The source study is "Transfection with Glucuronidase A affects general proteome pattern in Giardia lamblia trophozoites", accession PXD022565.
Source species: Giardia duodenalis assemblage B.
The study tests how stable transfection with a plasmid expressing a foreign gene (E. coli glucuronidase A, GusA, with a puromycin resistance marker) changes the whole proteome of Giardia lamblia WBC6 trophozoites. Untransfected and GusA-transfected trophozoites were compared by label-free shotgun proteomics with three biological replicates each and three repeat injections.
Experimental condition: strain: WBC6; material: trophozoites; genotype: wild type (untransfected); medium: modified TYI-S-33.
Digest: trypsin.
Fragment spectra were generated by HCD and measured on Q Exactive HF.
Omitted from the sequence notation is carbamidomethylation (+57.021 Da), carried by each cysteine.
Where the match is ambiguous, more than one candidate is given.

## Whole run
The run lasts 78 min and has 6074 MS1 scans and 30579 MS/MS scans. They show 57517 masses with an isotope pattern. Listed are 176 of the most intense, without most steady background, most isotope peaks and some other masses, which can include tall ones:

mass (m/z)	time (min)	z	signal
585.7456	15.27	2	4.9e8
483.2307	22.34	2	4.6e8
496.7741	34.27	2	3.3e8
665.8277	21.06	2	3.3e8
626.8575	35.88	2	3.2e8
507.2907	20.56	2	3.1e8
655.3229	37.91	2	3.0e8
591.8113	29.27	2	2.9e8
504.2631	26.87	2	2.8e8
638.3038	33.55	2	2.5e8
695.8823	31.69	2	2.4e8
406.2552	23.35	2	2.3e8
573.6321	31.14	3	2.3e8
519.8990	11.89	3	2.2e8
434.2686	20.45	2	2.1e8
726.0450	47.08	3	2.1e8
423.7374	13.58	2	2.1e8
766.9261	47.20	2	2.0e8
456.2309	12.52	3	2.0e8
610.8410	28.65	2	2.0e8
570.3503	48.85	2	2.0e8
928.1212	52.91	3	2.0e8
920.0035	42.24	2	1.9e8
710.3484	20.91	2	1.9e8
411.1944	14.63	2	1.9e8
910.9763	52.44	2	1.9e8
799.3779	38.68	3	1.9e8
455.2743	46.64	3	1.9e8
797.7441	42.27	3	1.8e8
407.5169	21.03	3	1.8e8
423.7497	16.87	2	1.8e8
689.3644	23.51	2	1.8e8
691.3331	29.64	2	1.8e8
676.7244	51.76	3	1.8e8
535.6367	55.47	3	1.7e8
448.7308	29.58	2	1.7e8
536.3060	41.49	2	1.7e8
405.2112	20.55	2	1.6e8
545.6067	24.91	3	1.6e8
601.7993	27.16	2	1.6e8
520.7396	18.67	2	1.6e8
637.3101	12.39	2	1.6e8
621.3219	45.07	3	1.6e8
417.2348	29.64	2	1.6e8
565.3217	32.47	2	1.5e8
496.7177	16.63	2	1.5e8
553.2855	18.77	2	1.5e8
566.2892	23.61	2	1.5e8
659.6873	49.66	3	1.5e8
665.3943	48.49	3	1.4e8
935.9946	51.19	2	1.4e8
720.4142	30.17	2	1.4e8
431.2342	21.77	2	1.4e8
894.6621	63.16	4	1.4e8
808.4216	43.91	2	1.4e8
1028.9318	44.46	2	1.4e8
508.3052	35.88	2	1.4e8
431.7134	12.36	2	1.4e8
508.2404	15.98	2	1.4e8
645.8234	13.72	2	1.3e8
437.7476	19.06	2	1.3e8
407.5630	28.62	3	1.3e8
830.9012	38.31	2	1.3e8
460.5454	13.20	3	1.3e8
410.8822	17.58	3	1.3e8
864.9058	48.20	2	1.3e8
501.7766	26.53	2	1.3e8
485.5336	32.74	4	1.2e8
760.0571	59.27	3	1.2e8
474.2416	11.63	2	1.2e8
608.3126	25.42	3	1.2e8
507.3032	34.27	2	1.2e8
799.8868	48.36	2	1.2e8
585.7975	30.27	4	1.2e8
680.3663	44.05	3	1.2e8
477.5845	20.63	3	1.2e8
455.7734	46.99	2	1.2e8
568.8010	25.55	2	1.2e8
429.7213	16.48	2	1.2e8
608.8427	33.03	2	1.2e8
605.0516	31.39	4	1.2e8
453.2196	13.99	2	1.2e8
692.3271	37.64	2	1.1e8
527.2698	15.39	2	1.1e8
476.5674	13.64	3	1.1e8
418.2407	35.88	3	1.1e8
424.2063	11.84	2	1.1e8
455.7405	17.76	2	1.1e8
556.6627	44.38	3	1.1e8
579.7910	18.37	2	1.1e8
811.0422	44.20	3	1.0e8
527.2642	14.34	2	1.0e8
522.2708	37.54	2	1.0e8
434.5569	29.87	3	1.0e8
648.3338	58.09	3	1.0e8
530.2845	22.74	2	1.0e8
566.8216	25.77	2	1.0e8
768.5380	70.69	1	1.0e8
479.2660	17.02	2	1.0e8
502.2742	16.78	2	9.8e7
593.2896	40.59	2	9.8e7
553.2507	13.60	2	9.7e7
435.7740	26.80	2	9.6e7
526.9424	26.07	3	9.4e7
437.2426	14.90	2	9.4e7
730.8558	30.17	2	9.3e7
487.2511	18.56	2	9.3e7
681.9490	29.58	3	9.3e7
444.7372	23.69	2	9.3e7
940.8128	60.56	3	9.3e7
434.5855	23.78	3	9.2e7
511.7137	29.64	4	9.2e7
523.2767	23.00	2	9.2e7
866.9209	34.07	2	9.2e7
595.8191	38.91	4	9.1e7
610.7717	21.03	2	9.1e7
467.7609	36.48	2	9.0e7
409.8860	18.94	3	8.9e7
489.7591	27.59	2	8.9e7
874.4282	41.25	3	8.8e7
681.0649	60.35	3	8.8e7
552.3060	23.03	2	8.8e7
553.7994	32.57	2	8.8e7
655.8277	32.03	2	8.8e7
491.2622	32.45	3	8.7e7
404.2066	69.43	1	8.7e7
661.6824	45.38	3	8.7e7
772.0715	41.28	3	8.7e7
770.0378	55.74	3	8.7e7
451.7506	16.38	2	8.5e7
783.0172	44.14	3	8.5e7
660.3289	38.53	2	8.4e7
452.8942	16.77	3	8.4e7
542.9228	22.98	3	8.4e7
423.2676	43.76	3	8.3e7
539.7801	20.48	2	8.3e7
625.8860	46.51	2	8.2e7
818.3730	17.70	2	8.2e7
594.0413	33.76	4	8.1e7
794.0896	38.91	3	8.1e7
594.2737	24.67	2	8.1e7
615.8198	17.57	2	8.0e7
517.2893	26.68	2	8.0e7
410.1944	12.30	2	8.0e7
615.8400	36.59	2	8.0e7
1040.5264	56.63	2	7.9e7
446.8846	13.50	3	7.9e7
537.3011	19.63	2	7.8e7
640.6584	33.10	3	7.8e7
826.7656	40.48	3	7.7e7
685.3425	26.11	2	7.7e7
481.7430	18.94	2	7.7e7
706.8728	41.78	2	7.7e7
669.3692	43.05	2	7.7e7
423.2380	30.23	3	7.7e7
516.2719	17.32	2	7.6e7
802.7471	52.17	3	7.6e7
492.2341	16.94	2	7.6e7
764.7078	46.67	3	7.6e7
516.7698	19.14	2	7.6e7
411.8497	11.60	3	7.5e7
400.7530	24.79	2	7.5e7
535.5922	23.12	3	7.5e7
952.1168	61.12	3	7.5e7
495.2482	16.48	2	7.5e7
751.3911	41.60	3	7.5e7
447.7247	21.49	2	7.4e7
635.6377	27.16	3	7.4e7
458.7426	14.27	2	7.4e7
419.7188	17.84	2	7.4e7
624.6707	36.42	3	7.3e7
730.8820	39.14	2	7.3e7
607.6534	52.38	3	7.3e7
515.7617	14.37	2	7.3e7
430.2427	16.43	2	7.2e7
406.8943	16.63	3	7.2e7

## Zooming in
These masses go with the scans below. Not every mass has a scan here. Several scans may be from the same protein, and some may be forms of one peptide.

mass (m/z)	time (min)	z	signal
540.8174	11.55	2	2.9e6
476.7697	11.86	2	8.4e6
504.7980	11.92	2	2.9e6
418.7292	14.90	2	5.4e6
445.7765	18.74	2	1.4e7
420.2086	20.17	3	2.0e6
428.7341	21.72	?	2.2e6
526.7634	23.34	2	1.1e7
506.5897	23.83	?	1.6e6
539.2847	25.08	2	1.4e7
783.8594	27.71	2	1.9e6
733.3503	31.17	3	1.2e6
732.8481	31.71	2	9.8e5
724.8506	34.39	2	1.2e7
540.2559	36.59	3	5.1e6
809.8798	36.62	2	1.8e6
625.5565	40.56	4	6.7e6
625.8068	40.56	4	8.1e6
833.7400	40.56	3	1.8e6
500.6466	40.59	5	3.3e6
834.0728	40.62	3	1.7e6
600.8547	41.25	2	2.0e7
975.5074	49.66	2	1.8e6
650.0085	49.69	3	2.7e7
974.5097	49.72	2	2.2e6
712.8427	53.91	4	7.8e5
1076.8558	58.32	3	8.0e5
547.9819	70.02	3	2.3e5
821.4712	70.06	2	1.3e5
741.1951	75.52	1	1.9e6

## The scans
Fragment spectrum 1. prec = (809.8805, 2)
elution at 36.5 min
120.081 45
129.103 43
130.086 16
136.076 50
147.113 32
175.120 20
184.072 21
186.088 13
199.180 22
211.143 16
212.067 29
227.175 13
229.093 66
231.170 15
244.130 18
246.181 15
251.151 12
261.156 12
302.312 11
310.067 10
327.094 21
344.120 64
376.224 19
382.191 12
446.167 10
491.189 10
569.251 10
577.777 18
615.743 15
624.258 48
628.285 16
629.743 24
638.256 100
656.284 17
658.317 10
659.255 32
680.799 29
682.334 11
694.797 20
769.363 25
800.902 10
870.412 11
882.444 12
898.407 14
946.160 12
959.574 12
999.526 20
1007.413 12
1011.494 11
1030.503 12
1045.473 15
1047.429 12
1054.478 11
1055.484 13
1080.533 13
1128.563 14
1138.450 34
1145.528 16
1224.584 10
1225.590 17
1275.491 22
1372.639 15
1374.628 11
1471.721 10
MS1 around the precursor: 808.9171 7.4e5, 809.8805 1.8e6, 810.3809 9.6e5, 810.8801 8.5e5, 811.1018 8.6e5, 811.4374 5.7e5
Suggested sequence: NNDFESGKDMHILV
Reliability: confident, 99%
Source protein: SSU ribosomal protein S18P (QR46_4180, A0A132NPD0)
Explained peaks: 231.17 -> y2 | 999.53 -> y9 | 1128.56 -> y10 | 229.09 -> b2 | 344.12 -> b3 | 491.19 -> b4 | 1007.41 -> b9 | 1138.45 -> b10 | 1275.49 -> b11 | 638.26 -> b11 2+ | 694.80 -> b12 2+ | 1372.64 -> y12-H2O | 212.07 -> b2-NH3 | 327.09 -> b3-NH3 | 629.74 -> b11-NH3 2+ | 382.19 -> internal MHI | 120.08 -> imm. F

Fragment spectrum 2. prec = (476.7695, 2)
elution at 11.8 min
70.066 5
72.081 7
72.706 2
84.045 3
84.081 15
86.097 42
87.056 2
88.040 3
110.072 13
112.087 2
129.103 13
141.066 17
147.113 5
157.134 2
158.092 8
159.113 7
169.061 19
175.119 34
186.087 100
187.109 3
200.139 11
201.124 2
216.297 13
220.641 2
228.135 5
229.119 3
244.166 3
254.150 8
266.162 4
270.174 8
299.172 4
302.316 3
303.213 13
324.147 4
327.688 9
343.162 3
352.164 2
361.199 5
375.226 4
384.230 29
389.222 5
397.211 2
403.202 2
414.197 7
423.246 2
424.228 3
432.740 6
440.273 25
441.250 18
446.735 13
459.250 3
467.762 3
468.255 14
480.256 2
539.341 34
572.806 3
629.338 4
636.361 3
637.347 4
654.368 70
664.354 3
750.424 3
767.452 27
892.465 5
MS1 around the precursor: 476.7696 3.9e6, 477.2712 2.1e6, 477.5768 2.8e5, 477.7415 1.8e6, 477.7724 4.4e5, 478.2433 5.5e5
Suggested sequence: ANIDVHKR
Reliability: confident, 99%
Source protein: SSU ribosomal protein S18P (QR46_4180, A0A132NPD0)
Explained peaks: 175.12 -> y1 | 303.21 -> y2 | 440.27 -> y3 | 539.34 -> y4 | 270.17 -> y4 2+ | 654.37 -> y5 | 327.69 -> y5 2+ | 767.45 -> y6 | 384.23 -> y6 2+ | 441.25 -> y7 2+ | 186.09 -> b2 | 299.17 -> b3 | 414.20 -> b4 | 423.25 -> y3-NH3 | 636.36 -> y5-H2O | 637.35 -> y5-NH3 | 750.42 -> y6-NH3 | 375.23 -> y6-H2O 2+ | 432.74 -> y7-NH3 2+ | 169.06 -> b2-NH3 | 158.09 -> a2 | 467.76 -> parent-H2O 2+ | 468.26 -> parent-NH3 2+ | 200.14 -> internal NI-CO | 201.12 -> internal ID-CO | 228.14 -> internal NI | 229.12 -> internal ID | 266.16 -> internal HK | 343.16 -> internal NID | 352.16 -> internal DVH | 480.26 -> internal DVHK | 72.08 -> imm. V | 84.08 -> imm. K-NH3 | 86.10 -> imm. L/I | 87.06 -> imm. N | 88.04 -> imm. D | 110.07 -> imm. H | 112.09 -> imm. R-NH3

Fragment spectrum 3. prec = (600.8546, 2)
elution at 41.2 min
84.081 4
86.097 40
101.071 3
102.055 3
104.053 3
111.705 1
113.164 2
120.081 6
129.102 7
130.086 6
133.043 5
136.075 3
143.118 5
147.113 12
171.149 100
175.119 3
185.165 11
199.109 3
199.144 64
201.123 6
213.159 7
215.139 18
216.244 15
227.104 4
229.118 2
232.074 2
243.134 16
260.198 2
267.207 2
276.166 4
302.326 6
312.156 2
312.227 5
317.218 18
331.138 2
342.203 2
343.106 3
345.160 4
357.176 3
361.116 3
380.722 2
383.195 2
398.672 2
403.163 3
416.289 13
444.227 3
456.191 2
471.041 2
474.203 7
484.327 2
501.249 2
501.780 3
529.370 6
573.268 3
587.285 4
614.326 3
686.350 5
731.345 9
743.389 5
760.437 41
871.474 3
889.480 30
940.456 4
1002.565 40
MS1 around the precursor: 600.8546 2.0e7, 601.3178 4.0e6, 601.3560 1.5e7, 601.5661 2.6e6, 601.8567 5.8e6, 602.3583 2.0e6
Suggested sequence: VVLECALVGIK
Reliability: confident, 99%
Source protein: SSU ribosomal protein S18P (QR46_4180, A0A132NPD0)
Explained peaks: 147.11 -> y1 | 260.20 -> y2 | 317.22 -> y3 | 416.29 -> y4 | 529.37 -> y5 | 760.44 -> y7 | 380.72 -> y7 2+ | 889.48 -> y8 | 1002.57 -> y9 | 199.14 -> b2 | 312.23 -> b3 | 129.10 -> y1-H2O | 130.09 -> y1-NH3 | 871.47 -> y8-H2O | 171.15 -> a2 | 185.17 -> internal VL-CO | 213.16 -> internal VL | 215.14 -> internal LE-CO | 232.07 -> internal CA | 243.13 -> internal LE | 342.20 -> internal VLE | 343.11 -> internal ECA-H2O | 345.16 -> internal CAL | 361.12 -> internal ECA | 403.16 -> internal LEC | 444.23 -> internal CALV | 474.20 -> internal LECA | 84.08 -> imm. K-NH3 | 86.10 -> imm. L/I | 102.06 -> imm. E | 133.04 -> imm. C(cam)

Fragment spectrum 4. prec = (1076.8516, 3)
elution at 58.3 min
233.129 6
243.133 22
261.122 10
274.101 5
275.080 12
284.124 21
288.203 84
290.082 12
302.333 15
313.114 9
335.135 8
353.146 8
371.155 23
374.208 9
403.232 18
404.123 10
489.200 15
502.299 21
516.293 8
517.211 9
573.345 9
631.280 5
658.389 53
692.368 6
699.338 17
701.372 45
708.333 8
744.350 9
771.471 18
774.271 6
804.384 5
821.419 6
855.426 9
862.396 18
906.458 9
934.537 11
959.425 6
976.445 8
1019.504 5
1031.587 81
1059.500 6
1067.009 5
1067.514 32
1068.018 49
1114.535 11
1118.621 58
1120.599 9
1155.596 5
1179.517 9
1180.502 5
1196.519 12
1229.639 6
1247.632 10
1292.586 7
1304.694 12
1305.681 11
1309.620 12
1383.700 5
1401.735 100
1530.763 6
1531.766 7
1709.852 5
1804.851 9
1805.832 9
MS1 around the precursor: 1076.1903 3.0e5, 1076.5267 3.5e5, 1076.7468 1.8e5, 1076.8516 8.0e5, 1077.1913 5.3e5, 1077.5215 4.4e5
Suggested sequence: LEMDPIYNGYIIGGCEPGESPYIGVVDLR picked at isotope +2
Reliability: confident, 99%
Explained peaks: 288.20 -> y2 | 403.23 -> y3 | 502.30 -> y4 | 658.39 -> y6 | 771.47 -> y7 | 934.54 -> y8 | 1031.59 -> y9 | 516.29 -> y9 2+ | 1118.62 -> y10 | 1304.69 -> y12 | 1401.74 -> y13 | 701.37 -> y13 2+ | 1804.85 -> y17 | 243.13 -> b2 | 489.20 -> b4 | 699.34 -> b6 | 862.40 -> b7 | 976.45 -> b8 | 1196.52 -> b10 | 1309.62 -> b11 | 1229.64 -> y11-H2O | 692.37 -> y13-H2O 2+ | 959.43 -> b8-NH3 | 1292.59 -> b11-NH3 | 233.13 -> internal PY-CO | 261.12 -> internal PY | 274.10 -> internal GES | 275.08 -> internal GGC | 284.12 -> internal EPG | 290.08 -> internal CE | 335.14 -> internal YNG | 371.16 -> internal PGES | 374.21 -> internal PIY | 404.12 -> internal GGCE | 708.33 -> internal PIYNGY

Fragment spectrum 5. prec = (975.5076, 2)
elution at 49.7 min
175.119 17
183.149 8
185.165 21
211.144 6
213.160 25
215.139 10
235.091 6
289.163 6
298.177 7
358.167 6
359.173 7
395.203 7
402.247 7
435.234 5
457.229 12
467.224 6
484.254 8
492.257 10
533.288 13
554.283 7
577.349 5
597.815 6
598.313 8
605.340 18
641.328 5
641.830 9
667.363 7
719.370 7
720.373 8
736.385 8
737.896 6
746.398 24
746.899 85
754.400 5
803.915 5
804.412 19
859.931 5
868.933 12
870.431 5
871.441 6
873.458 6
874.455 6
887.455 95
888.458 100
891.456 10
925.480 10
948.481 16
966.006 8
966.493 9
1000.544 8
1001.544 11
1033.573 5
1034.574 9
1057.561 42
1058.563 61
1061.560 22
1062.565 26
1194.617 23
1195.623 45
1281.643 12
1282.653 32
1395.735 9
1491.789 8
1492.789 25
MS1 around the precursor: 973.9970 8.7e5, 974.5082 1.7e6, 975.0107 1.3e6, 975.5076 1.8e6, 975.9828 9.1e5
Suggested sequence: VLEDPLSHGIPAWMLNR picked at isotope +2
Reliability: confident, 99%
Source protein: SSU ribosomal protein S18P (QR46_4180, A0A132NPD0)
Explained peaks: 175.12 -> y1 | 289.16 -> y2 | 402.25 -> y3 | 533.29 -> y4 | 719.37 -> y5 | 887.46 -> y7 | 1000.54 -> y8 | 1057.56 -> y9 | 1194.62 -> y10 | 597.82 -> y10 2+ | 1281.64 -> y11 | 641.33 -> y11 2+ | 1491.79 -> y13 | 746.40 -> y13 2+ | 803.92 -> y14 2+ | 213.16 -> b2 | 457.23 -> b4 | 554.28 -> b5 | 667.36 -> b6 | 754.40 -> b7 | 891.46 -> b8 | 948.48 -> b9 | 1061.56 -> b10 | 870.43 -> y7-NH3 | 492.26 -> y8-NH3 2+ | 859.93 -> y15-NH3 2+ | 736.39 -> b7-H2O | 873.46 -> b8-H2O | 185.17 -> a2 | 1033.57 -> a10 | 966.01 -> parent-NH3 2+ | 183.15 -> internal PL-CO | 211.14 -> internal PL | 298.18 -> internal PLS | 359.17 -> internal MLN | 395.20 -> internal LSHG | 435.23 -> internal PLSH | 605.34 -> internal PLSHGI | 598.31 -> y10 2+ isotope | 641.83 -> y11 2+ isotope | 720.37 -> y5 isotope | 746.90 -> y13 2+ isotope | 804.41 -> y14 2+ isotope | 871.44 -> y7-NH3 isotope | 874.46 -> b8-H2O isotope | 888.46 -> y7 isotope | 1001.54 -> y8 isotope | 1034.57 -> a10 isotope | 1058.56 -> y9 isotope | 1062.57 -> b10 isotope | 1195.62 -> y10 isotope | 1282.65 -> y11 isotope | 1492.79 -> y13 isotope

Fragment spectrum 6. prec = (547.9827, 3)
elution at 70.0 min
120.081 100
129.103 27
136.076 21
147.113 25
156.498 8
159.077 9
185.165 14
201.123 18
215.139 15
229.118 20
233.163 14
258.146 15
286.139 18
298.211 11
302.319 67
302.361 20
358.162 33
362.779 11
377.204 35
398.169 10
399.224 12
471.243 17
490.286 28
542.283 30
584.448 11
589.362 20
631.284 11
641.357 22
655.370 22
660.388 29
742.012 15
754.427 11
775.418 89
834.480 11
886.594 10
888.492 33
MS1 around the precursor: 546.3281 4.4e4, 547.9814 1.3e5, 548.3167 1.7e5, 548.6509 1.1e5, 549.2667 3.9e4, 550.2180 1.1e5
Suggested sequence: IEDILAVIDAVLTEK
Reliability: confident, 98%
Explained peaks: 147.11 -> y1 | 377.20 -> y3 | 490.29 -> y4 | 589.36 -> y5 | 660.39 -> y6 | 775.42 -> y7 | 888.49 -> y8 | 358.16 -> b3 | 471.24 -> b4 | 655.37 -> b6 | 754.43 -> b7 | 129.10 -> y1-H2O | 258.15 -> y2-H2O | 215.14 -> a2 | 201.12 -> internal DI-CO | 229.12 -> internal DI | 286.14 -> internal DAV | 298.21 -> internal ILA | 399.22 -> internal AVID

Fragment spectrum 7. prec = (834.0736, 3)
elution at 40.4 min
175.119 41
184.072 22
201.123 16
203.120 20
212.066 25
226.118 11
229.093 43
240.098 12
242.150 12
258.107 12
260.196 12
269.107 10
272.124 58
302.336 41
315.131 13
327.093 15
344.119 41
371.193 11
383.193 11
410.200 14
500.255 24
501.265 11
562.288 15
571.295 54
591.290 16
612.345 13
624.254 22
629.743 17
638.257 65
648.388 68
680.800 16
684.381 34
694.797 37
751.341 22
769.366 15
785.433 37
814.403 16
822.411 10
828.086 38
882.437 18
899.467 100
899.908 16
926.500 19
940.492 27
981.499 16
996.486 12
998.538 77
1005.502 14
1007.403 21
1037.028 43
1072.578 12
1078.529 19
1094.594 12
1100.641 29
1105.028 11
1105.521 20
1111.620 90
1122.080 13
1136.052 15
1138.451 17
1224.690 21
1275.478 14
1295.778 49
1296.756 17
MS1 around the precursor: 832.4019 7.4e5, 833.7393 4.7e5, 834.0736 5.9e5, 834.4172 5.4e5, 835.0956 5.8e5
Suggested sequence: NNDFESGKDMHILVNTIASTHR picked at isotope +1
Reliability: confident, 99%
Source protein: SSU ribosomal protein S18P (QR46_4180, A0A132NPD0)
Explained peaks: 175.12 -> y1 | 500.26 -> y4 | 571.30 -> y5 | 684.38 -> y6 | 785.43 -> y7 | 899.47 -> y8 | 998.54 -> y9 | 1111.62 -> y10 | 1224.69 -> y11 | 940.49 -> y17 2+ | 1136.05 -> y20 2+ | 229.09 -> b2 | 344.12 -> b3 | 1007.40 -> b9 | 1138.45 -> b10 | 638.26 -> b11 2+ | 694.80 -> b12 2+ | 751.34 -> b13 2+ | 882.44 -> y8-NH3 | 981.50 -> y9-NH3 | 1094.59 -> y10-NH3 | 212.07 -> b2-NH3 | 327.09 -> b3-NH3 | 629.74 -> b11-NH3 2+ | 899.91 -> b16-NH3 2+ | 269.11 -> internal MH

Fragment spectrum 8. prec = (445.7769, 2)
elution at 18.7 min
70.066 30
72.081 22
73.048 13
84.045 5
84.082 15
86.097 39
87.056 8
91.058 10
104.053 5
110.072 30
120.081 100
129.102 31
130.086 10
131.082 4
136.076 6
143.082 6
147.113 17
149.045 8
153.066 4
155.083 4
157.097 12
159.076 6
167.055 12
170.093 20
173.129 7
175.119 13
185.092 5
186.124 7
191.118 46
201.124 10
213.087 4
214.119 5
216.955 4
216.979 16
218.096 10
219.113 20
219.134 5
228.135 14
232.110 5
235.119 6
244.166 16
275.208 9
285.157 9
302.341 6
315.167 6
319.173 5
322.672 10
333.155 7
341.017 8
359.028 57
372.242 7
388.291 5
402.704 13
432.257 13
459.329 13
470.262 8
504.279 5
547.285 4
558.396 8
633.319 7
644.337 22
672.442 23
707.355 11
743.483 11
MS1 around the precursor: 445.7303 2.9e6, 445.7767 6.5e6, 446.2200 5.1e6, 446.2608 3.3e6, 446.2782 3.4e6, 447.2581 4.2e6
Suggested sequence: FANVALKK
Reliability: confident, 99%
Source protein: SSU ribosomal protein S18P (QR46_4180, A0A132NPD0)
Explained peaks: 147.11 -> y1 | 275.21 -> y2 | 388.29 -> y3 | 459.33 -> y4 | 558.40 -> y5 | 672.44 -> y6 | 743.48 -> y7 | 372.24 -> y7 2+ | 219.11 -> b2 | 333.16 -> b3 | 129.10 -> y1-H2O | 130.09 -> y1-NH3 | 191.12 -> a2 | 285.16 -> internal ANV | 72.08 -> imm. V | 84.08 -> imm. K-NH3 | 86.10 -> imm. L/I | 87.06 -> imm. N | 120.08 -> imm. F

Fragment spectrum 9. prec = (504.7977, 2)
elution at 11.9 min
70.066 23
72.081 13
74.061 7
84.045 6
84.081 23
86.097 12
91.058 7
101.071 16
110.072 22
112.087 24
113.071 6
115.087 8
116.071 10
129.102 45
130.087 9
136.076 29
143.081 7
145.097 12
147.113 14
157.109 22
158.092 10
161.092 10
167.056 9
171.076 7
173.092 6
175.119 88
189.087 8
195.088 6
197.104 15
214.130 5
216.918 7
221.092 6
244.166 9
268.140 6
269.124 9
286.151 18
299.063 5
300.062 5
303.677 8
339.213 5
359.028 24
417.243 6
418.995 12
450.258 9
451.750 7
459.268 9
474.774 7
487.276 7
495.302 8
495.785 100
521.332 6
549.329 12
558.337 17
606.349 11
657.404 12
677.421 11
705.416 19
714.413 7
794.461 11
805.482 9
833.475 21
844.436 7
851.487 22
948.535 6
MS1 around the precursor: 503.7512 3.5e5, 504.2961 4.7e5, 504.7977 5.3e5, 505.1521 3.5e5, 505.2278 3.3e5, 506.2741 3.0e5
Suggested sequence: RGHVVGVQR picked at isotope +1
Reliability: confident, 99%
Source protein: SSU ribosomal protein S18P (QR46_4180, A0A132NPD0)
Explained peaks: 175.12 -> y1 | 459.27 -> y4 | 558.34 -> y5 | 657.40 -> y6 | 794.46 -> y7 | 851.49 -> y8 | 214.13 -> b2 | 450.26 -> b4 | 549.33 -> b5 | 606.35 -> b6 | 303.68 -> b6 2+ | 705.42 -> b7 | 833.48 -> b8 | 417.24 -> b8 2+ | 157.11 -> y1-H2O | 158.09 -> y1-NH3 | 286.15 -> y2-NH3 | 197.10 -> b2-NH3 | 521.33 -> a5 | 677.42 -> a7 | 805.48 -> a8 | 495.79 -> parent-NH3 2+ | 195.09 -> internal GH | 72.08 -> imm. V | 84.05 -> imm. Q-NH3 | 101.07 -> imm. Q | 110.07 -> imm. H | 112.09 -> imm. R-NH3

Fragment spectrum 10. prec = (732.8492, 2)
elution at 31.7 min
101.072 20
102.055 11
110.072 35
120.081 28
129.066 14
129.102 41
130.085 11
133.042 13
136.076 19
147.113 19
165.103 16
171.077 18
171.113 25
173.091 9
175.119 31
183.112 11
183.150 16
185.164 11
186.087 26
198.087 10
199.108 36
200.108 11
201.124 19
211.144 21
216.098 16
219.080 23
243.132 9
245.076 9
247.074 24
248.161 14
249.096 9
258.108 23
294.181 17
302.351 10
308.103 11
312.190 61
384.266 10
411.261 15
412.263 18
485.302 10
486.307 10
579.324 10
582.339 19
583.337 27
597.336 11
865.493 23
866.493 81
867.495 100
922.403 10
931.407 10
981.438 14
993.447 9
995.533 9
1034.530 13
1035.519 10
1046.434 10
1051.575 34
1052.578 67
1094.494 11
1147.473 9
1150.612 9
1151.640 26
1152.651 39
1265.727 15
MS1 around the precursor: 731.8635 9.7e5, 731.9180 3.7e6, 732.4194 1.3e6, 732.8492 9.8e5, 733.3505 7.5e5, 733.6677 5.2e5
Suggested sequence: AGELTAAEEDALM[Oxidation]K
Reliability: probable, 90%
Source protein: SSU ribosomal protein S18P (QR46_4180, A0A132NPD0)
Explained peaks: 147.11 -> y1 | 922.40 -> y8 | 993.45 -> y9 | 1094.49 -> y10 | 129.07 -> b2 | 258.11 -> b3 | 129.10 -> y1-H2O | 130.09 -> y1-NH3 | 101.07 -> a2 | 102.06 -> imm. E

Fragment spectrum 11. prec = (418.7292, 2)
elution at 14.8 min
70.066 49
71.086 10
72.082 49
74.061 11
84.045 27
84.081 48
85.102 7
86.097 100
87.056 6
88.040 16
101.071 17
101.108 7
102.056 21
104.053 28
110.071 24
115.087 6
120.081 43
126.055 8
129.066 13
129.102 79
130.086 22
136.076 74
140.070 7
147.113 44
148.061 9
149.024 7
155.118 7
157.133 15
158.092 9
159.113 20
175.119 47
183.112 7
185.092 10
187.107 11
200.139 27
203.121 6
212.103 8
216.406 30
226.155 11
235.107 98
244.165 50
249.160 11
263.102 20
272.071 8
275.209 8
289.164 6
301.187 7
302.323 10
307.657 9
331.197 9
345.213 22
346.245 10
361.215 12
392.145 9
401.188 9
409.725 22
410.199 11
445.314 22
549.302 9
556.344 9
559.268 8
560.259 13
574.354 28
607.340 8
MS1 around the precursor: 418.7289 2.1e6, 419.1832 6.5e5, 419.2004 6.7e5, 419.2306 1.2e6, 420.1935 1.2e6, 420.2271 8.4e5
Suggested sequence: DFEVAKK
Reliability: confident, 99%
Explained peaks: 147.11 -> y1 | 275.21 -> y2 | 346.25 -> y3 | 445.31 -> y4 | 574.35 -> y5 | 361.22 -> y6 2+ | 263.10 -> b2 | 392.15 -> b3 | 129.10 -> y1-H2O | 130.09 -> y1-NH3 | 556.34 -> y5-H2O | 88.04 -> a1 | 235.11 -> a2 | 409.73 -> parent-H2O 2+ | 72.08 -> imm. V | 84.05 -> imm. E-H2O | 84.08 -> imm. K-NH3 | 101.11 -> imm. K | 102.06 -> imm. E | 120.08 -> imm. F

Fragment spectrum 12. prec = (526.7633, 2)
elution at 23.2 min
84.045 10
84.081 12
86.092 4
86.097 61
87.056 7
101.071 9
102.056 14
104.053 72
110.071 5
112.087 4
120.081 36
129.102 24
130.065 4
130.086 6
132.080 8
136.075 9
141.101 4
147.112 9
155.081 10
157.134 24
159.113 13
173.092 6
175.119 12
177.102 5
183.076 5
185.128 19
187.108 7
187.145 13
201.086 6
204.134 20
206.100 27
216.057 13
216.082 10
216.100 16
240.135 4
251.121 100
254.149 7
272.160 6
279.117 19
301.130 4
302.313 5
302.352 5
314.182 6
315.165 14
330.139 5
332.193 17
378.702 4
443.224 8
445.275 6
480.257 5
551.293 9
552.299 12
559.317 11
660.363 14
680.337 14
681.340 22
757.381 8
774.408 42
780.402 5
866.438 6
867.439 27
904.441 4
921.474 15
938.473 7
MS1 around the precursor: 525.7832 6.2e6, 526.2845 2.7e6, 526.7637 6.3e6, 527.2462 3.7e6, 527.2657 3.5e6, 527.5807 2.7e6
Suggested sequence: MFNTNIQGK
Reliability: confident, 99%
Source protein: SSU ribosomal protein S18P (QR46_4180, A0A132NPD0)
Explained peaks: 147.11 -> y1 | 204.13 -> y2 | 332.19 -> y3 | 445.28 -> y4 | 559.32 -> y5 | 660.36 -> y6 | 774.41 -> y7 | 921.47 -> y8 | 279.12 -> b2 | 129.10 -> y1-H2O | 130.09 -> y1-NH3 | 187.11 -> y2-NH3 | 314.18 -> y3-H2O | 315.17 -> y3-NH3 | 757.38 -> y7-NH3 | 378.70 -> y7-H2O 2+ | 904.44 -> y8-NH3 | 251.12 -> a2 | 330.14 -> internal NTN | 443.22 -> internal NTNI | 84.05 -> imm. Q-NH3 | 84.08 -> imm. K-NH3 | 86.10 -> imm. L/I | 87.06 -> imm. N | 101.07 -> imm. Q | 104.05 -> imm. M | 120.08 -> imm. F
Probably mixed in: LASVEAAYAR, charge 2, m/z 525.78; its peaks: 175.12 -> y1 | 185.13 -> b2 | 272.16 -> b3 | 480.26 -> y4 | 551.29 -> y5 | 680.34 -> y6 | 866.44 -> y8

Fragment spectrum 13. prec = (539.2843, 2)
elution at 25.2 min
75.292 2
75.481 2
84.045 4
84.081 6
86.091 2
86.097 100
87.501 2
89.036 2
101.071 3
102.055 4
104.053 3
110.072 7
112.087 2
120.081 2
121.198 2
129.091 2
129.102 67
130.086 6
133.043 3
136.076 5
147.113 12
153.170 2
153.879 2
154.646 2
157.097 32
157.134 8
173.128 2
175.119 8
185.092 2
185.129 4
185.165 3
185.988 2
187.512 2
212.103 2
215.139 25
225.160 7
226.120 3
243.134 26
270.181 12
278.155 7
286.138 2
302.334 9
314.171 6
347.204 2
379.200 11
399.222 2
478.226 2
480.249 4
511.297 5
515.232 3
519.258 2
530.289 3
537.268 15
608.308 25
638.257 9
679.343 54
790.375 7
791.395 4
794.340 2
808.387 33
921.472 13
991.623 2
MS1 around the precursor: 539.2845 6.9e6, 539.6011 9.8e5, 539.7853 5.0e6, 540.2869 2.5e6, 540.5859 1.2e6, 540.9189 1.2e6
Suggested sequence: GVLEAAGTTMK
Reliability: confident, 99%
Explained peaks: 147.11 -> y1 | 278.16 -> y2 | 379.20 -> y3 | 480.25 -> y4 | 537.27 -> y5 | 608.31 -> y6 | 679.34 -> y7 | 808.39 -> y8 | 921.47 -> y9 | 157.10 -> b2 | 270.18 -> b3 | 399.22 -> b4 | 130.09 -> y1-NH3 | 519.26 -> y5-H2O | 790.38 -> y8-H2O | 129.10 -> a2 | 215.14 -> internal LE-CO | 243.13 -> internal LE | 314.17 -> internal LEA | 84.05 -> imm. E-H2O | 84.08 -> imm. K-NH3 | 86.10 -> imm. L/I | 102.06 -> imm. E | 104.05 -> imm. M

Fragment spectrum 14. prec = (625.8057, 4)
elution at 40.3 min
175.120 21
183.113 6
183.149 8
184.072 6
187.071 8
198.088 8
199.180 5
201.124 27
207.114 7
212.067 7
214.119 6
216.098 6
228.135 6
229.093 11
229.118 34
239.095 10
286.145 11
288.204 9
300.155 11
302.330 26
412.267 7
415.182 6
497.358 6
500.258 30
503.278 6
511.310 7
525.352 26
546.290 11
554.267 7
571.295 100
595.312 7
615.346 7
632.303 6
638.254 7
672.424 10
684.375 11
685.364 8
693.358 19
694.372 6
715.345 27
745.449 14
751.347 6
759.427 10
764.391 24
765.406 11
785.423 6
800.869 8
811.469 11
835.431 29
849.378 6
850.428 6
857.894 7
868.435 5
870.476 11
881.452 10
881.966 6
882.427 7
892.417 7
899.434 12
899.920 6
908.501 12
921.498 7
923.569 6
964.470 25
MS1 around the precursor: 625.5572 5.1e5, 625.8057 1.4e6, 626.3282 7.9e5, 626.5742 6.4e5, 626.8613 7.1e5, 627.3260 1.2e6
Suggested sequence: NNDFESGKDMHILVNTIASTHR picked at isotope +1
Reliability: probable, 90%
Source protein: SSU ribosomal protein S18P (QR46_4180, A0A132NPD0)
Explained peaks: 175.12 -> y1 | 207.11 -> y3 2+ | 500.26 -> y4 | 571.30 -> y5 | 684.38 -> y6 | 785.42 -> y7 | 229.09 -> b2 | 638.25 -> b11 2+ | 751.35 -> b13 2+ | 800.87 -> b14 2+ | 857.89 -> b15 2+ | 554.27 -> y5-NH3 | 881.45 -> y8-H2O | 882.43 -> y8-NH3 | 212.07 -> b2-NH3 | 849.38 -> b15-NH3 2+ | 899.92 -> b16-NH3 2+

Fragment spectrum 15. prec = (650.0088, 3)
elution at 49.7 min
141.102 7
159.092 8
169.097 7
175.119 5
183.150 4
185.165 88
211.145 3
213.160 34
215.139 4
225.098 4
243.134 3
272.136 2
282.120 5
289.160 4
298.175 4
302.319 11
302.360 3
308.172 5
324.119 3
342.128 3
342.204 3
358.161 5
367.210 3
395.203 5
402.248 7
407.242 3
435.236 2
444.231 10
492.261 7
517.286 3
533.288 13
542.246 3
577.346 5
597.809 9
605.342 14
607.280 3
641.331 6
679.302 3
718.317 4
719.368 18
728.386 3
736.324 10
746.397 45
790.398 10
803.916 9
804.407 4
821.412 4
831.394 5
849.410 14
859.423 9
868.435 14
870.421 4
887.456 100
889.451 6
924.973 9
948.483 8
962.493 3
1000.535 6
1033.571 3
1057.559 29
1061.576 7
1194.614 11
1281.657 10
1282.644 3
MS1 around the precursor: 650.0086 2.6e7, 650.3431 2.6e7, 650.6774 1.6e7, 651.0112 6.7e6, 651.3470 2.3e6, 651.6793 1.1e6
Suggested sequence: VLEDPLSHGIPAWMLNR
Reliability: confident, 99%
Source protein: SSU ribosomal protein S18P (QR46_4180, A0A132NPD0)
Explained peaks: 175.12 -> y1 | 289.16 -> y2 | 402.25 -> y3 | 533.29 -> y4 | 719.37 -> y5 | 790.40 -> y6 | 887.46 -> y7 | 444.23 -> y7 2+ | 1000.54 -> y8 | 1057.56 -> y9 | 1194.61 -> y10 | 597.81 -> y10 2+ | 1281.66 -> y11 | 641.33 -> y11 2+ | 746.40 -> y13 2+ | 803.92 -> y14 2+ | 868.44 -> y15 2+ | 924.97 -> y16 2+ | 213.16 -> b2 | 342.20 -> b3 | 948.48 -> b9 | 1061.58 -> b10 | 272.14 -> y2-NH3 | 870.42 -> y7-NH3 | 492.26 -> y8-NH3 2+ | 859.42 -> y15-H2O 2+ | 821.41 -> b15-H2O 2+ | 185.17 -> a2 | 1033.57 -> a10 | 141.10 -> internal PA-CO | 169.10 -> internal PA | 183.15 -> internal PL-CO | 211.15 -> internal PL | 215.14 -> internal LE-CO | 225.10 -> internal SH | 243.13 -> internal LE | 282.12 -> internal SHG | 298.18 -> internal PLS | 308.17 -> internal HGI | 324.12 -> internal EDP-H2O | 342.13 -> internal EDP | 358.16 -> internal LED | 395.20 -> internal LSHG | 435.24 -> internal PLSH | 605.34 -> internal PLSHGI | 159.09 -> imm. W

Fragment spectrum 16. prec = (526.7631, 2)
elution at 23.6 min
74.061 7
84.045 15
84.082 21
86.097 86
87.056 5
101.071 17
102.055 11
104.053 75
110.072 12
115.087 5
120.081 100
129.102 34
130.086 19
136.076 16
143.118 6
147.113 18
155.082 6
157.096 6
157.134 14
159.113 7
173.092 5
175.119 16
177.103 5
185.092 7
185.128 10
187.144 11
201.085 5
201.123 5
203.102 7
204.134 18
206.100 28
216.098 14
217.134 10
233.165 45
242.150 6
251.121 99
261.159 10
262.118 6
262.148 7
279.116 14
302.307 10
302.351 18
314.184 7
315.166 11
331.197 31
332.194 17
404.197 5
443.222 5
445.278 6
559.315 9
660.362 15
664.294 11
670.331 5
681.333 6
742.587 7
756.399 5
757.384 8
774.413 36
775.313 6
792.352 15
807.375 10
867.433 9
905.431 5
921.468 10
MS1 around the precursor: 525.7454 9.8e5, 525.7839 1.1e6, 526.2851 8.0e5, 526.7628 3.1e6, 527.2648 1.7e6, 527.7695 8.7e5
The same precursor as scan 12 and at about the same time. Recurring here: scan 12's y1, y2, y3, y4, y5, y6, y7 and y8.
Suggested sequence: MFNTNIQGK
Reliability: confident, 99%
Source protein: SSU ribosomal protein S18P (QR46_4180, A0A132NPD0)
Explained peaks: 147.11 -> y1 | 204.13 -> y2 | 332.19 -> y3 | 445.28 -> y4 | 559.32 -> y5 | 660.36 -> y6 | 774.41 -> y7 | 921.47 -> y8 | 279.12 -> b2 | 129.10 -> y1-H2O | 130.09 -> y1-NH3 | 314.18 -> y3-H2O | 315.17 -> y3-NH3 | 756.40 -> y7-H2O | 757.38 -> y7-NH3 | 251.12 -> a2 | 216.10 -> internal NT | 242.15 -> internal IQ | 262.12 -> internal FN | 443.22 -> internal NTNI | 74.06 -> imm. T | 84.05 -> imm. Q-NH3 | 84.08 -> imm. K-NH3 | 86.10 -> imm. L/I | 87.06 -> imm. N | 101.07 -> imm. Q | 104.05 -> imm. M | 120.08 -> imm. F

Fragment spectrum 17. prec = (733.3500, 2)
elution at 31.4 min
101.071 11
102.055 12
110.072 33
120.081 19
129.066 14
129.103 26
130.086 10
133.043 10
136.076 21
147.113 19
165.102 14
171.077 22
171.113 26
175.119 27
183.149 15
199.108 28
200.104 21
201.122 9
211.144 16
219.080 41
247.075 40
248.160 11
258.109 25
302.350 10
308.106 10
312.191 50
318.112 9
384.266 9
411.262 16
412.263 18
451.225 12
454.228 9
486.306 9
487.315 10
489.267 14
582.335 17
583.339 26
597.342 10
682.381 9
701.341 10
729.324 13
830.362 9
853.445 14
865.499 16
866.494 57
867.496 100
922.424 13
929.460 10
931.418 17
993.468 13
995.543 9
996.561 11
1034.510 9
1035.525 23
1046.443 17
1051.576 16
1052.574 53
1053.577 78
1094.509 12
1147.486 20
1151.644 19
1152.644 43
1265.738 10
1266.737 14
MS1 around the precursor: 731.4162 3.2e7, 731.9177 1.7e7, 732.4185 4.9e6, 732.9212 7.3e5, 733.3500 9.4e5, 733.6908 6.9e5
Suggested sequence: AGELTAAEEDALM[Oxidation]K picked at isotope +1
Reliability: probable, 90%
Source protein: SSU ribosomal protein S18P (QR46_4180, A0A132NPD0)
Explained peaks: 147.11 -> y1 | 922.42 -> y8 | 993.47 -> y9 | 1094.51 -> y10 | 129.07 -> b2 | 258.11 -> b3 | 129.10 -> y1-H2O | 130.09 -> y1-NH3 | 929.46 -> y9-CH4SO | 454.23 -> b5-H2O | 101.07 -> a2 | 102.06 -> imm. E

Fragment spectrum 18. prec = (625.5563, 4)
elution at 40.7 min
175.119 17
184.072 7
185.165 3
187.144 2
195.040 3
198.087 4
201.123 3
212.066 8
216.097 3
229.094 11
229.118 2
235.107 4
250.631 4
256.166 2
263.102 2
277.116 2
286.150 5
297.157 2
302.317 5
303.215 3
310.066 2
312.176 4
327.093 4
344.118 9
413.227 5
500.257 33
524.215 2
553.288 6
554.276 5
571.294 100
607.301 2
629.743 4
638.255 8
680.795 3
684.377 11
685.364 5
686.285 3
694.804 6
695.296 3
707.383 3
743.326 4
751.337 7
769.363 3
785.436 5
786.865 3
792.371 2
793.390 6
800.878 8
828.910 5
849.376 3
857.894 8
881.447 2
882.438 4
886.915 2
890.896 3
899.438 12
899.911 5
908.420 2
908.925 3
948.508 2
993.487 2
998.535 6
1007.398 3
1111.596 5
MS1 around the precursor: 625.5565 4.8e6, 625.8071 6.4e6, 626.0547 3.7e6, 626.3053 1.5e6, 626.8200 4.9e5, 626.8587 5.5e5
Against scan 1, the neutral mass is about 880.45 Da heavier. The peaks in common include scan 1's b2, b3, b9, b11 2+ and b12 2+.
Suggested sequence: NNDFESGKDMHILVNTIASTHR
Reliability: confident, 99%
Source protein: SSU ribosomal protein S18P (QR46_4180, A0A132NPD0)
Explained peaks: 175.12 -> y1 | 312.18 -> y2 | 413.23 -> y3 | 500.26 -> y4 | 250.63 -> y4 2+ | 571.29 -> y5 | 286.15 -> y5 2+ | 684.38 -> y6 | 785.44 -> y7 | 998.54 -> y9 | 229.09 -> b2 | 344.12 -> b3 | 1007.40 -> b9 | 638.26 -> b11 2+ | 694.80 -> b12 2+ | 751.34 -> b13 2+ | 800.88 -> b14 2+ | 857.89 -> b15 2+ | 908.42 -> b16 2+ | 553.29 -> y5-H2O | 881.45 -> y8-H2O | 882.44 -> y8-NH3 | 212.07 -> b2-NH3 | 327.09 -> b3-NH3 | 629.74 -> b11-NH3 2+ | 686.29 -> b12-NH3 2+ | 792.37 -> b14-NH3 2+ | 849.38 -> b15-NH3 2+ | 899.91 -> b16-NH3 2+ | 198.09 -> internal NT-H2O | 216.10 -> internal NT | 235.11 -> internal DF-CO | 263.10 -> internal DF | 277.12 -> internal FE | 908.93 -> b16 2+ isotope

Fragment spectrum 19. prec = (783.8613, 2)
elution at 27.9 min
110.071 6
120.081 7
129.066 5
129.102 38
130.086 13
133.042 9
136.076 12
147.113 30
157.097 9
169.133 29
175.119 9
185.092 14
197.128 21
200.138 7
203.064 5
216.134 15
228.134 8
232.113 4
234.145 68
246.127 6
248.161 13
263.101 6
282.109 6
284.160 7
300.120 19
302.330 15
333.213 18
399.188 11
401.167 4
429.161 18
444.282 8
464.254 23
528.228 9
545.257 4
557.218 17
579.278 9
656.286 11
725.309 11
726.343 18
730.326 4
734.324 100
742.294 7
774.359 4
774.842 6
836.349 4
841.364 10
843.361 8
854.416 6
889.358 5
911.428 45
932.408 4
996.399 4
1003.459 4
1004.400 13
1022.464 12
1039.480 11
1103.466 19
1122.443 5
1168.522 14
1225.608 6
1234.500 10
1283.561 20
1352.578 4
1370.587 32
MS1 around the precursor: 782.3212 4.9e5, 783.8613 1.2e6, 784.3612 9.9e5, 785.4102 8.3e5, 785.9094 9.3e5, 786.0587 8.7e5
Suggested sequence: VPSDEQGQFDMVSK
Reliability: confident, 99%
Explained peaks: 147.11 -> y1 | 234.15 -> y2 | 333.21 -> y3 | 464.25 -> y4 | 579.28 -> y5 | 726.34 -> y6 | 854.42 -> y7 | 911.43 -> y8 | 1039.48 -> y9 | 1168.52 -> y10 | 1283.56 -> y11 | 1370.59 -> y12 | 734.32 -> y13 2+ | 197.13 -> b2 | 284.16 -> b3 | 399.19 -> b4 | 528.23 -> b5 | 656.29 -> b6 | 841.36 -> b8 | 1103.47 -> b10 | 1234.50 -> b11 | 129.10 -> y1-H2O | 130.09 -> y1-NH3 | 216.13 -> y2-H2O | 1022.46 -> y9-NH3 | 1352.58 -> y12-H2O | 725.31 -> y13-H2O 2+ | 169.13 -> a2 | 774.84 -> parent-H2O 2+ | 157.10 -> internal PS-CO | 185.09 -> internal PS | 203.06 -> internal SD | 263.10 -> internal FD | 282.11 -> internal PSD-H2O | 300.12 -> internal PSD | 429.16 -> internal PSDE | 557.22 -> internal PSDEQ | 120.08 -> imm. F

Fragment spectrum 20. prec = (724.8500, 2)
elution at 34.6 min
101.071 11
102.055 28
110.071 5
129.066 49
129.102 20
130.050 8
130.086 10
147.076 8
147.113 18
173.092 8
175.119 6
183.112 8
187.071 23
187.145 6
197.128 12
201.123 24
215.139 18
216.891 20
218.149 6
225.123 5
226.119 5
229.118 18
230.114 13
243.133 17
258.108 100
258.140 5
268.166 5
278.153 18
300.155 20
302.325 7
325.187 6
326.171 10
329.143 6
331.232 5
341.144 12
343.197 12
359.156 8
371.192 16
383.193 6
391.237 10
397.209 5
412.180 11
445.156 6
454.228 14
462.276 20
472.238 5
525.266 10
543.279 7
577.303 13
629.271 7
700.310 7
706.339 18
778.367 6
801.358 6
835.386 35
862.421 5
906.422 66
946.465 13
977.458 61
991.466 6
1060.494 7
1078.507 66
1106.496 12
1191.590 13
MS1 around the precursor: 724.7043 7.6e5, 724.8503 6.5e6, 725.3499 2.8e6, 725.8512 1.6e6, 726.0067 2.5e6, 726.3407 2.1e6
Relative to scan 10, this peptide measures about 16.00 Da lighter. Shared peaks include scan 10's b2, b3 and y1. Shifted by that mass: that scan's y8 to 906.42, y9 to 977.46, y10 to 1078.51.
Suggested sequence: AGELTAAEEDALMK
Reliability: confident, 99%
Source protein: SSU ribosomal protein S18P (QR46_4180, A0A132NPD0)
Explained peaks: 147.11 -> y1 | 278.15 -> y2 | 391.24 -> y3 | 462.28 -> y4 | 577.30 -> y5 | 706.34 -> y6 | 835.39 -> y7 | 906.42 -> y8 | 977.46 -> y9 | 1078.51 -> y10 | 1191.59 -> y11 | 129.07 -> b2 | 258.11 -> b3 | 371.19 -> b4 | 472.24 -> b5 | 543.28 -> b6 | 129.10 -> y1-H2O | 130.09 -> y1-NH3 | 1060.49 -> y10-H2O | 454.23 -> b5-H2O | 525.27 -> b6-H2O | 101.07 -> a2 | 230.11 -> a3 | 343.20 -> a4 | 173.09 -> internal TA | 187.07 -> internal GE | 187.15 -> internal LT-CO | 197.13 -> internal LT-H2O | 215.14 -> internal LT | 225.12 -> internal EL-H2O | 243.13 -> internal EL | 300.16 -> internal GEL | 445.16 -> internal AEED | 102.06 -> imm. E

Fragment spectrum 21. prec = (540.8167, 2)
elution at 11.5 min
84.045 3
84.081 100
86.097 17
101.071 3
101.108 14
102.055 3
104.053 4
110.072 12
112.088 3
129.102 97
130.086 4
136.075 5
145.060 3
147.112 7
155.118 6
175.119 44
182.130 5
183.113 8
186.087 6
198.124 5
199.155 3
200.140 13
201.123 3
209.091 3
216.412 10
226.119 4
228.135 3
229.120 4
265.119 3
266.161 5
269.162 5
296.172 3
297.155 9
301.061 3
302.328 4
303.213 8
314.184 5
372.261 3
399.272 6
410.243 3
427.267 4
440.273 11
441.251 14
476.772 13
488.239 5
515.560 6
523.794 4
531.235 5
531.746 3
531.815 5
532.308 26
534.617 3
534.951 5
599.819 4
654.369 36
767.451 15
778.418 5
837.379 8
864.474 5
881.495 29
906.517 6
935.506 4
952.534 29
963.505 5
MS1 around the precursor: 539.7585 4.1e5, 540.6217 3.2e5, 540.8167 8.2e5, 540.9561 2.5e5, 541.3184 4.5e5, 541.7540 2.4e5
Compared with scan 2, this peptide measures about 128.09 Da heavier. The peaks in common include scan 2's y1, y2, y3, y5, y6 and y7 2+. Moved by the same mass: scan 2's b2 to 314.18 (b3 here), b3 to 427.27 (b4 here).
Suggested sequence: KANIDVHKR
Reliability: confident, 99%
Source protein: SSU ribosomal protein S18P (QR46_4180, A0A132NPD0)
Explained peaks: 175.12 -> y1 | 303.21 -> y2 | 440.27 -> y3 | 654.37 -> y5 | 767.45 -> y6 | 881.50 -> y7 | 441.25 -> y7 2+ | 952.53 -> y8 | 476.77 -> y8 2+ | 200.14 -> b2 | 314.18 -> b3 | 427.27 -> b4 | 778.42 -> b7 | 906.52 -> b8 | 864.47 -> y7-NH3 | 935.51 -> y8-NH3 | 182.13 -> b2-H2O | 183.11 -> b2-NH3 | 296.17 -> b3-H2O | 297.16 -> b3-NH3 | 410.24 -> b4-NH3 | 101.11 -> a1 | 399.27 -> a4 | 531.82 -> parent-H2O 2+ | 532.31 -> parent-NH3 2+ | 186.09 -> internal AN | 201.12 -> internal ID-CO | 228.14 -> internal NI | 229.12 -> internal ID | 266.16 -> internal HK | 84.08 -> imm. K-NH3 | 86.10 -> imm. L/I | 110.07 -> imm. H | 112.09 -> imm. R-NH3

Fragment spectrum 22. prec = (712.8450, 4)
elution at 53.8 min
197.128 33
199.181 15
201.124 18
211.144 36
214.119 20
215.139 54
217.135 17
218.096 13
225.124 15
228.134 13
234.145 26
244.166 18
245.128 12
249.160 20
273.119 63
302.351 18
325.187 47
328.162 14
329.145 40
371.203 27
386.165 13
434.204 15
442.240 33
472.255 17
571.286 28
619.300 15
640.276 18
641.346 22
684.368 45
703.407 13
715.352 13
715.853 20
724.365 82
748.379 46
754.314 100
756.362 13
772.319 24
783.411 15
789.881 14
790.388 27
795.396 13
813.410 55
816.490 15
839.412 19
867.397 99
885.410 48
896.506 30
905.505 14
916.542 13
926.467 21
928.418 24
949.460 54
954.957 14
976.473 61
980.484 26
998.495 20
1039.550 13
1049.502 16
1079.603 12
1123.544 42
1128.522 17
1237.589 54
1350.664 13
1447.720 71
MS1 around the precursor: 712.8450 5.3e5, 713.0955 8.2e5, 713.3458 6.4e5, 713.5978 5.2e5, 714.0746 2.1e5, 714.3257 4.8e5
Suggested sequence: ELDYHNLISANMPLNFYELEAHSK
Reliability: confident, 99%
Explained peaks: 234.15 -> y2 | 371.20 -> y3 | 442.24 -> y4 | 571.29 -> y5 | 684.37 -> y6 | 813.41 -> y7 | 976.47 -> y8 | 1123.54 -> y9 | 1237.59 -> y10 | 619.30 -> y10 2+ | 1350.66 -> y11 | 1447.72 -> y12 | 724.37 -> y12 2+ | 789.88 -> y13 2+ | 772.32 -> b6 | 885.41 -> b7 | 998.50 -> b8 | 795.40 -> y7-H2O | 715.35 -> y12-H2O 2+ | 715.85 -> y12-NH3 2+ | 225.12 -> b2-H2O | 640.28 -> b5-H2O | 754.31 -> b6-H2O | 867.40 -> b7-H2O | 434.20 -> b7-H2O 2+ | 980.48 -> b8-H2O | 215.14 -> a2 | 201.12 -> internal IS | 211.14 -> internal PL | 228.13 -> internal NL | 273.12 -> internal SAN | 325.19 -> internal PLN | 472.26 -> internal PLNF | 790.39 -> y13 2+ isotope

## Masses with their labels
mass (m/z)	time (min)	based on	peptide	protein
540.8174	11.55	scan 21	KANIDVHKR	SSU ribosomal protein S18P (A0A132NPD0)
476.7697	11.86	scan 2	ANIDVHKR	SSU ribosomal protein S18P (A0A132NPD0)
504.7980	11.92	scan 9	RGHVVGVQR picked at isotope +1	SSU ribosomal protein S18P (A0A132NPD0)
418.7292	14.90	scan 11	DFEVAKK	-
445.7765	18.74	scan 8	FANVALKK	SSU ribosomal protein S18P (A0A132NPD0)
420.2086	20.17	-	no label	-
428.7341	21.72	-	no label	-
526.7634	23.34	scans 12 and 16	MFNTNIQGK	SSU ribosomal protein S18P (A0A132NPD0)
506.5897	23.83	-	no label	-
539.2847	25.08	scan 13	GVLEAAGTTMK	-
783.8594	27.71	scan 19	VPSDEQGQFDMVSK	-
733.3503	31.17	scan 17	AGELTAAEEDALM[Oxidation]K picked at isotope +1	SSU ribosomal protein S18P (A0A132NPD0)
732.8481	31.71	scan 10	AGELTAAEEDALM[Oxidation]K	SSU ribosomal protein S18P (A0A132NPD0)
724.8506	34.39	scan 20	AGELTAAEEDALMK	SSU ribosomal protein S18P (A0A132NPD0)
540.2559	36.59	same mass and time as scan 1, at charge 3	NNDFESGKDMHILV	SSU ribosomal protein S18P (A0A132NPD0)
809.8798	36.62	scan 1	NNDFESGKDMHILV	SSU ribosomal protein S18P (A0A132NPD0)
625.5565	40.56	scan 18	NNDFESGKDMHILVNTIASTHR	SSU ribosomal protein S18P (A0A132NPD0)
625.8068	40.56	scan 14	NNDFESGKDMHILVNTIASTHR picked at isotope +1	SSU ribosomal protein S18P (A0A132NPD0)
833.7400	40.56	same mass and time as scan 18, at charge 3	NNDFESGKDMHILVNTIASTHR	SSU ribosomal protein S18P (A0A132NPD0)
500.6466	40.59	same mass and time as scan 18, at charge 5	NNDFESGKDMHILVNTIASTHR	SSU ribosomal protein S18P (A0A132NPD0)
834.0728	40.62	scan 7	NNDFESGKDMHILVNTIASTHR picked at isotope +1	SSU ribosomal protein S18P (A0A132NPD0)
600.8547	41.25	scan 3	VVLECALVGIK	SSU ribosomal protein S18P (A0A132NPD0)
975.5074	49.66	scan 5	VLEDPLSHGIPAWMLNR picked at isotope +2	SSU ribosomal protein S18P (A0A132NPD0)
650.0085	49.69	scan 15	VLEDPLSHGIPAWMLNR	SSU ribosomal protein S18P (A0A132NPD0)
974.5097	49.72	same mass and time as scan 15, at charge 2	VLEDPLSHGIPAWMLNR	SSU ribosomal protein S18P (A0A132NPD0)
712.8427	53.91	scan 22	ELDYHNLISANMPLNFYELEAHSK	-
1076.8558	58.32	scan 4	LEMDPIYNGYIIGGCEPGESPYIGVVDLR picked at isotope +2	-
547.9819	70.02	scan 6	IEDILAVIDAVLTEK	-
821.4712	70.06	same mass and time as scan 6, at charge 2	IEDILAVIDAVLTEK	-
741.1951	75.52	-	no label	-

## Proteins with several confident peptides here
- Scans 1, 2, 3, 5, 7, 8, 9, 10, 12, 14, 15, 16, 17, 18, 20 and 21: 10 peptides of SSU ribosomal protein S18P (QR46_4180, A0A132NPD0). These scans cover residues 27-46, 52-120 and 154-162 of its 165 residues.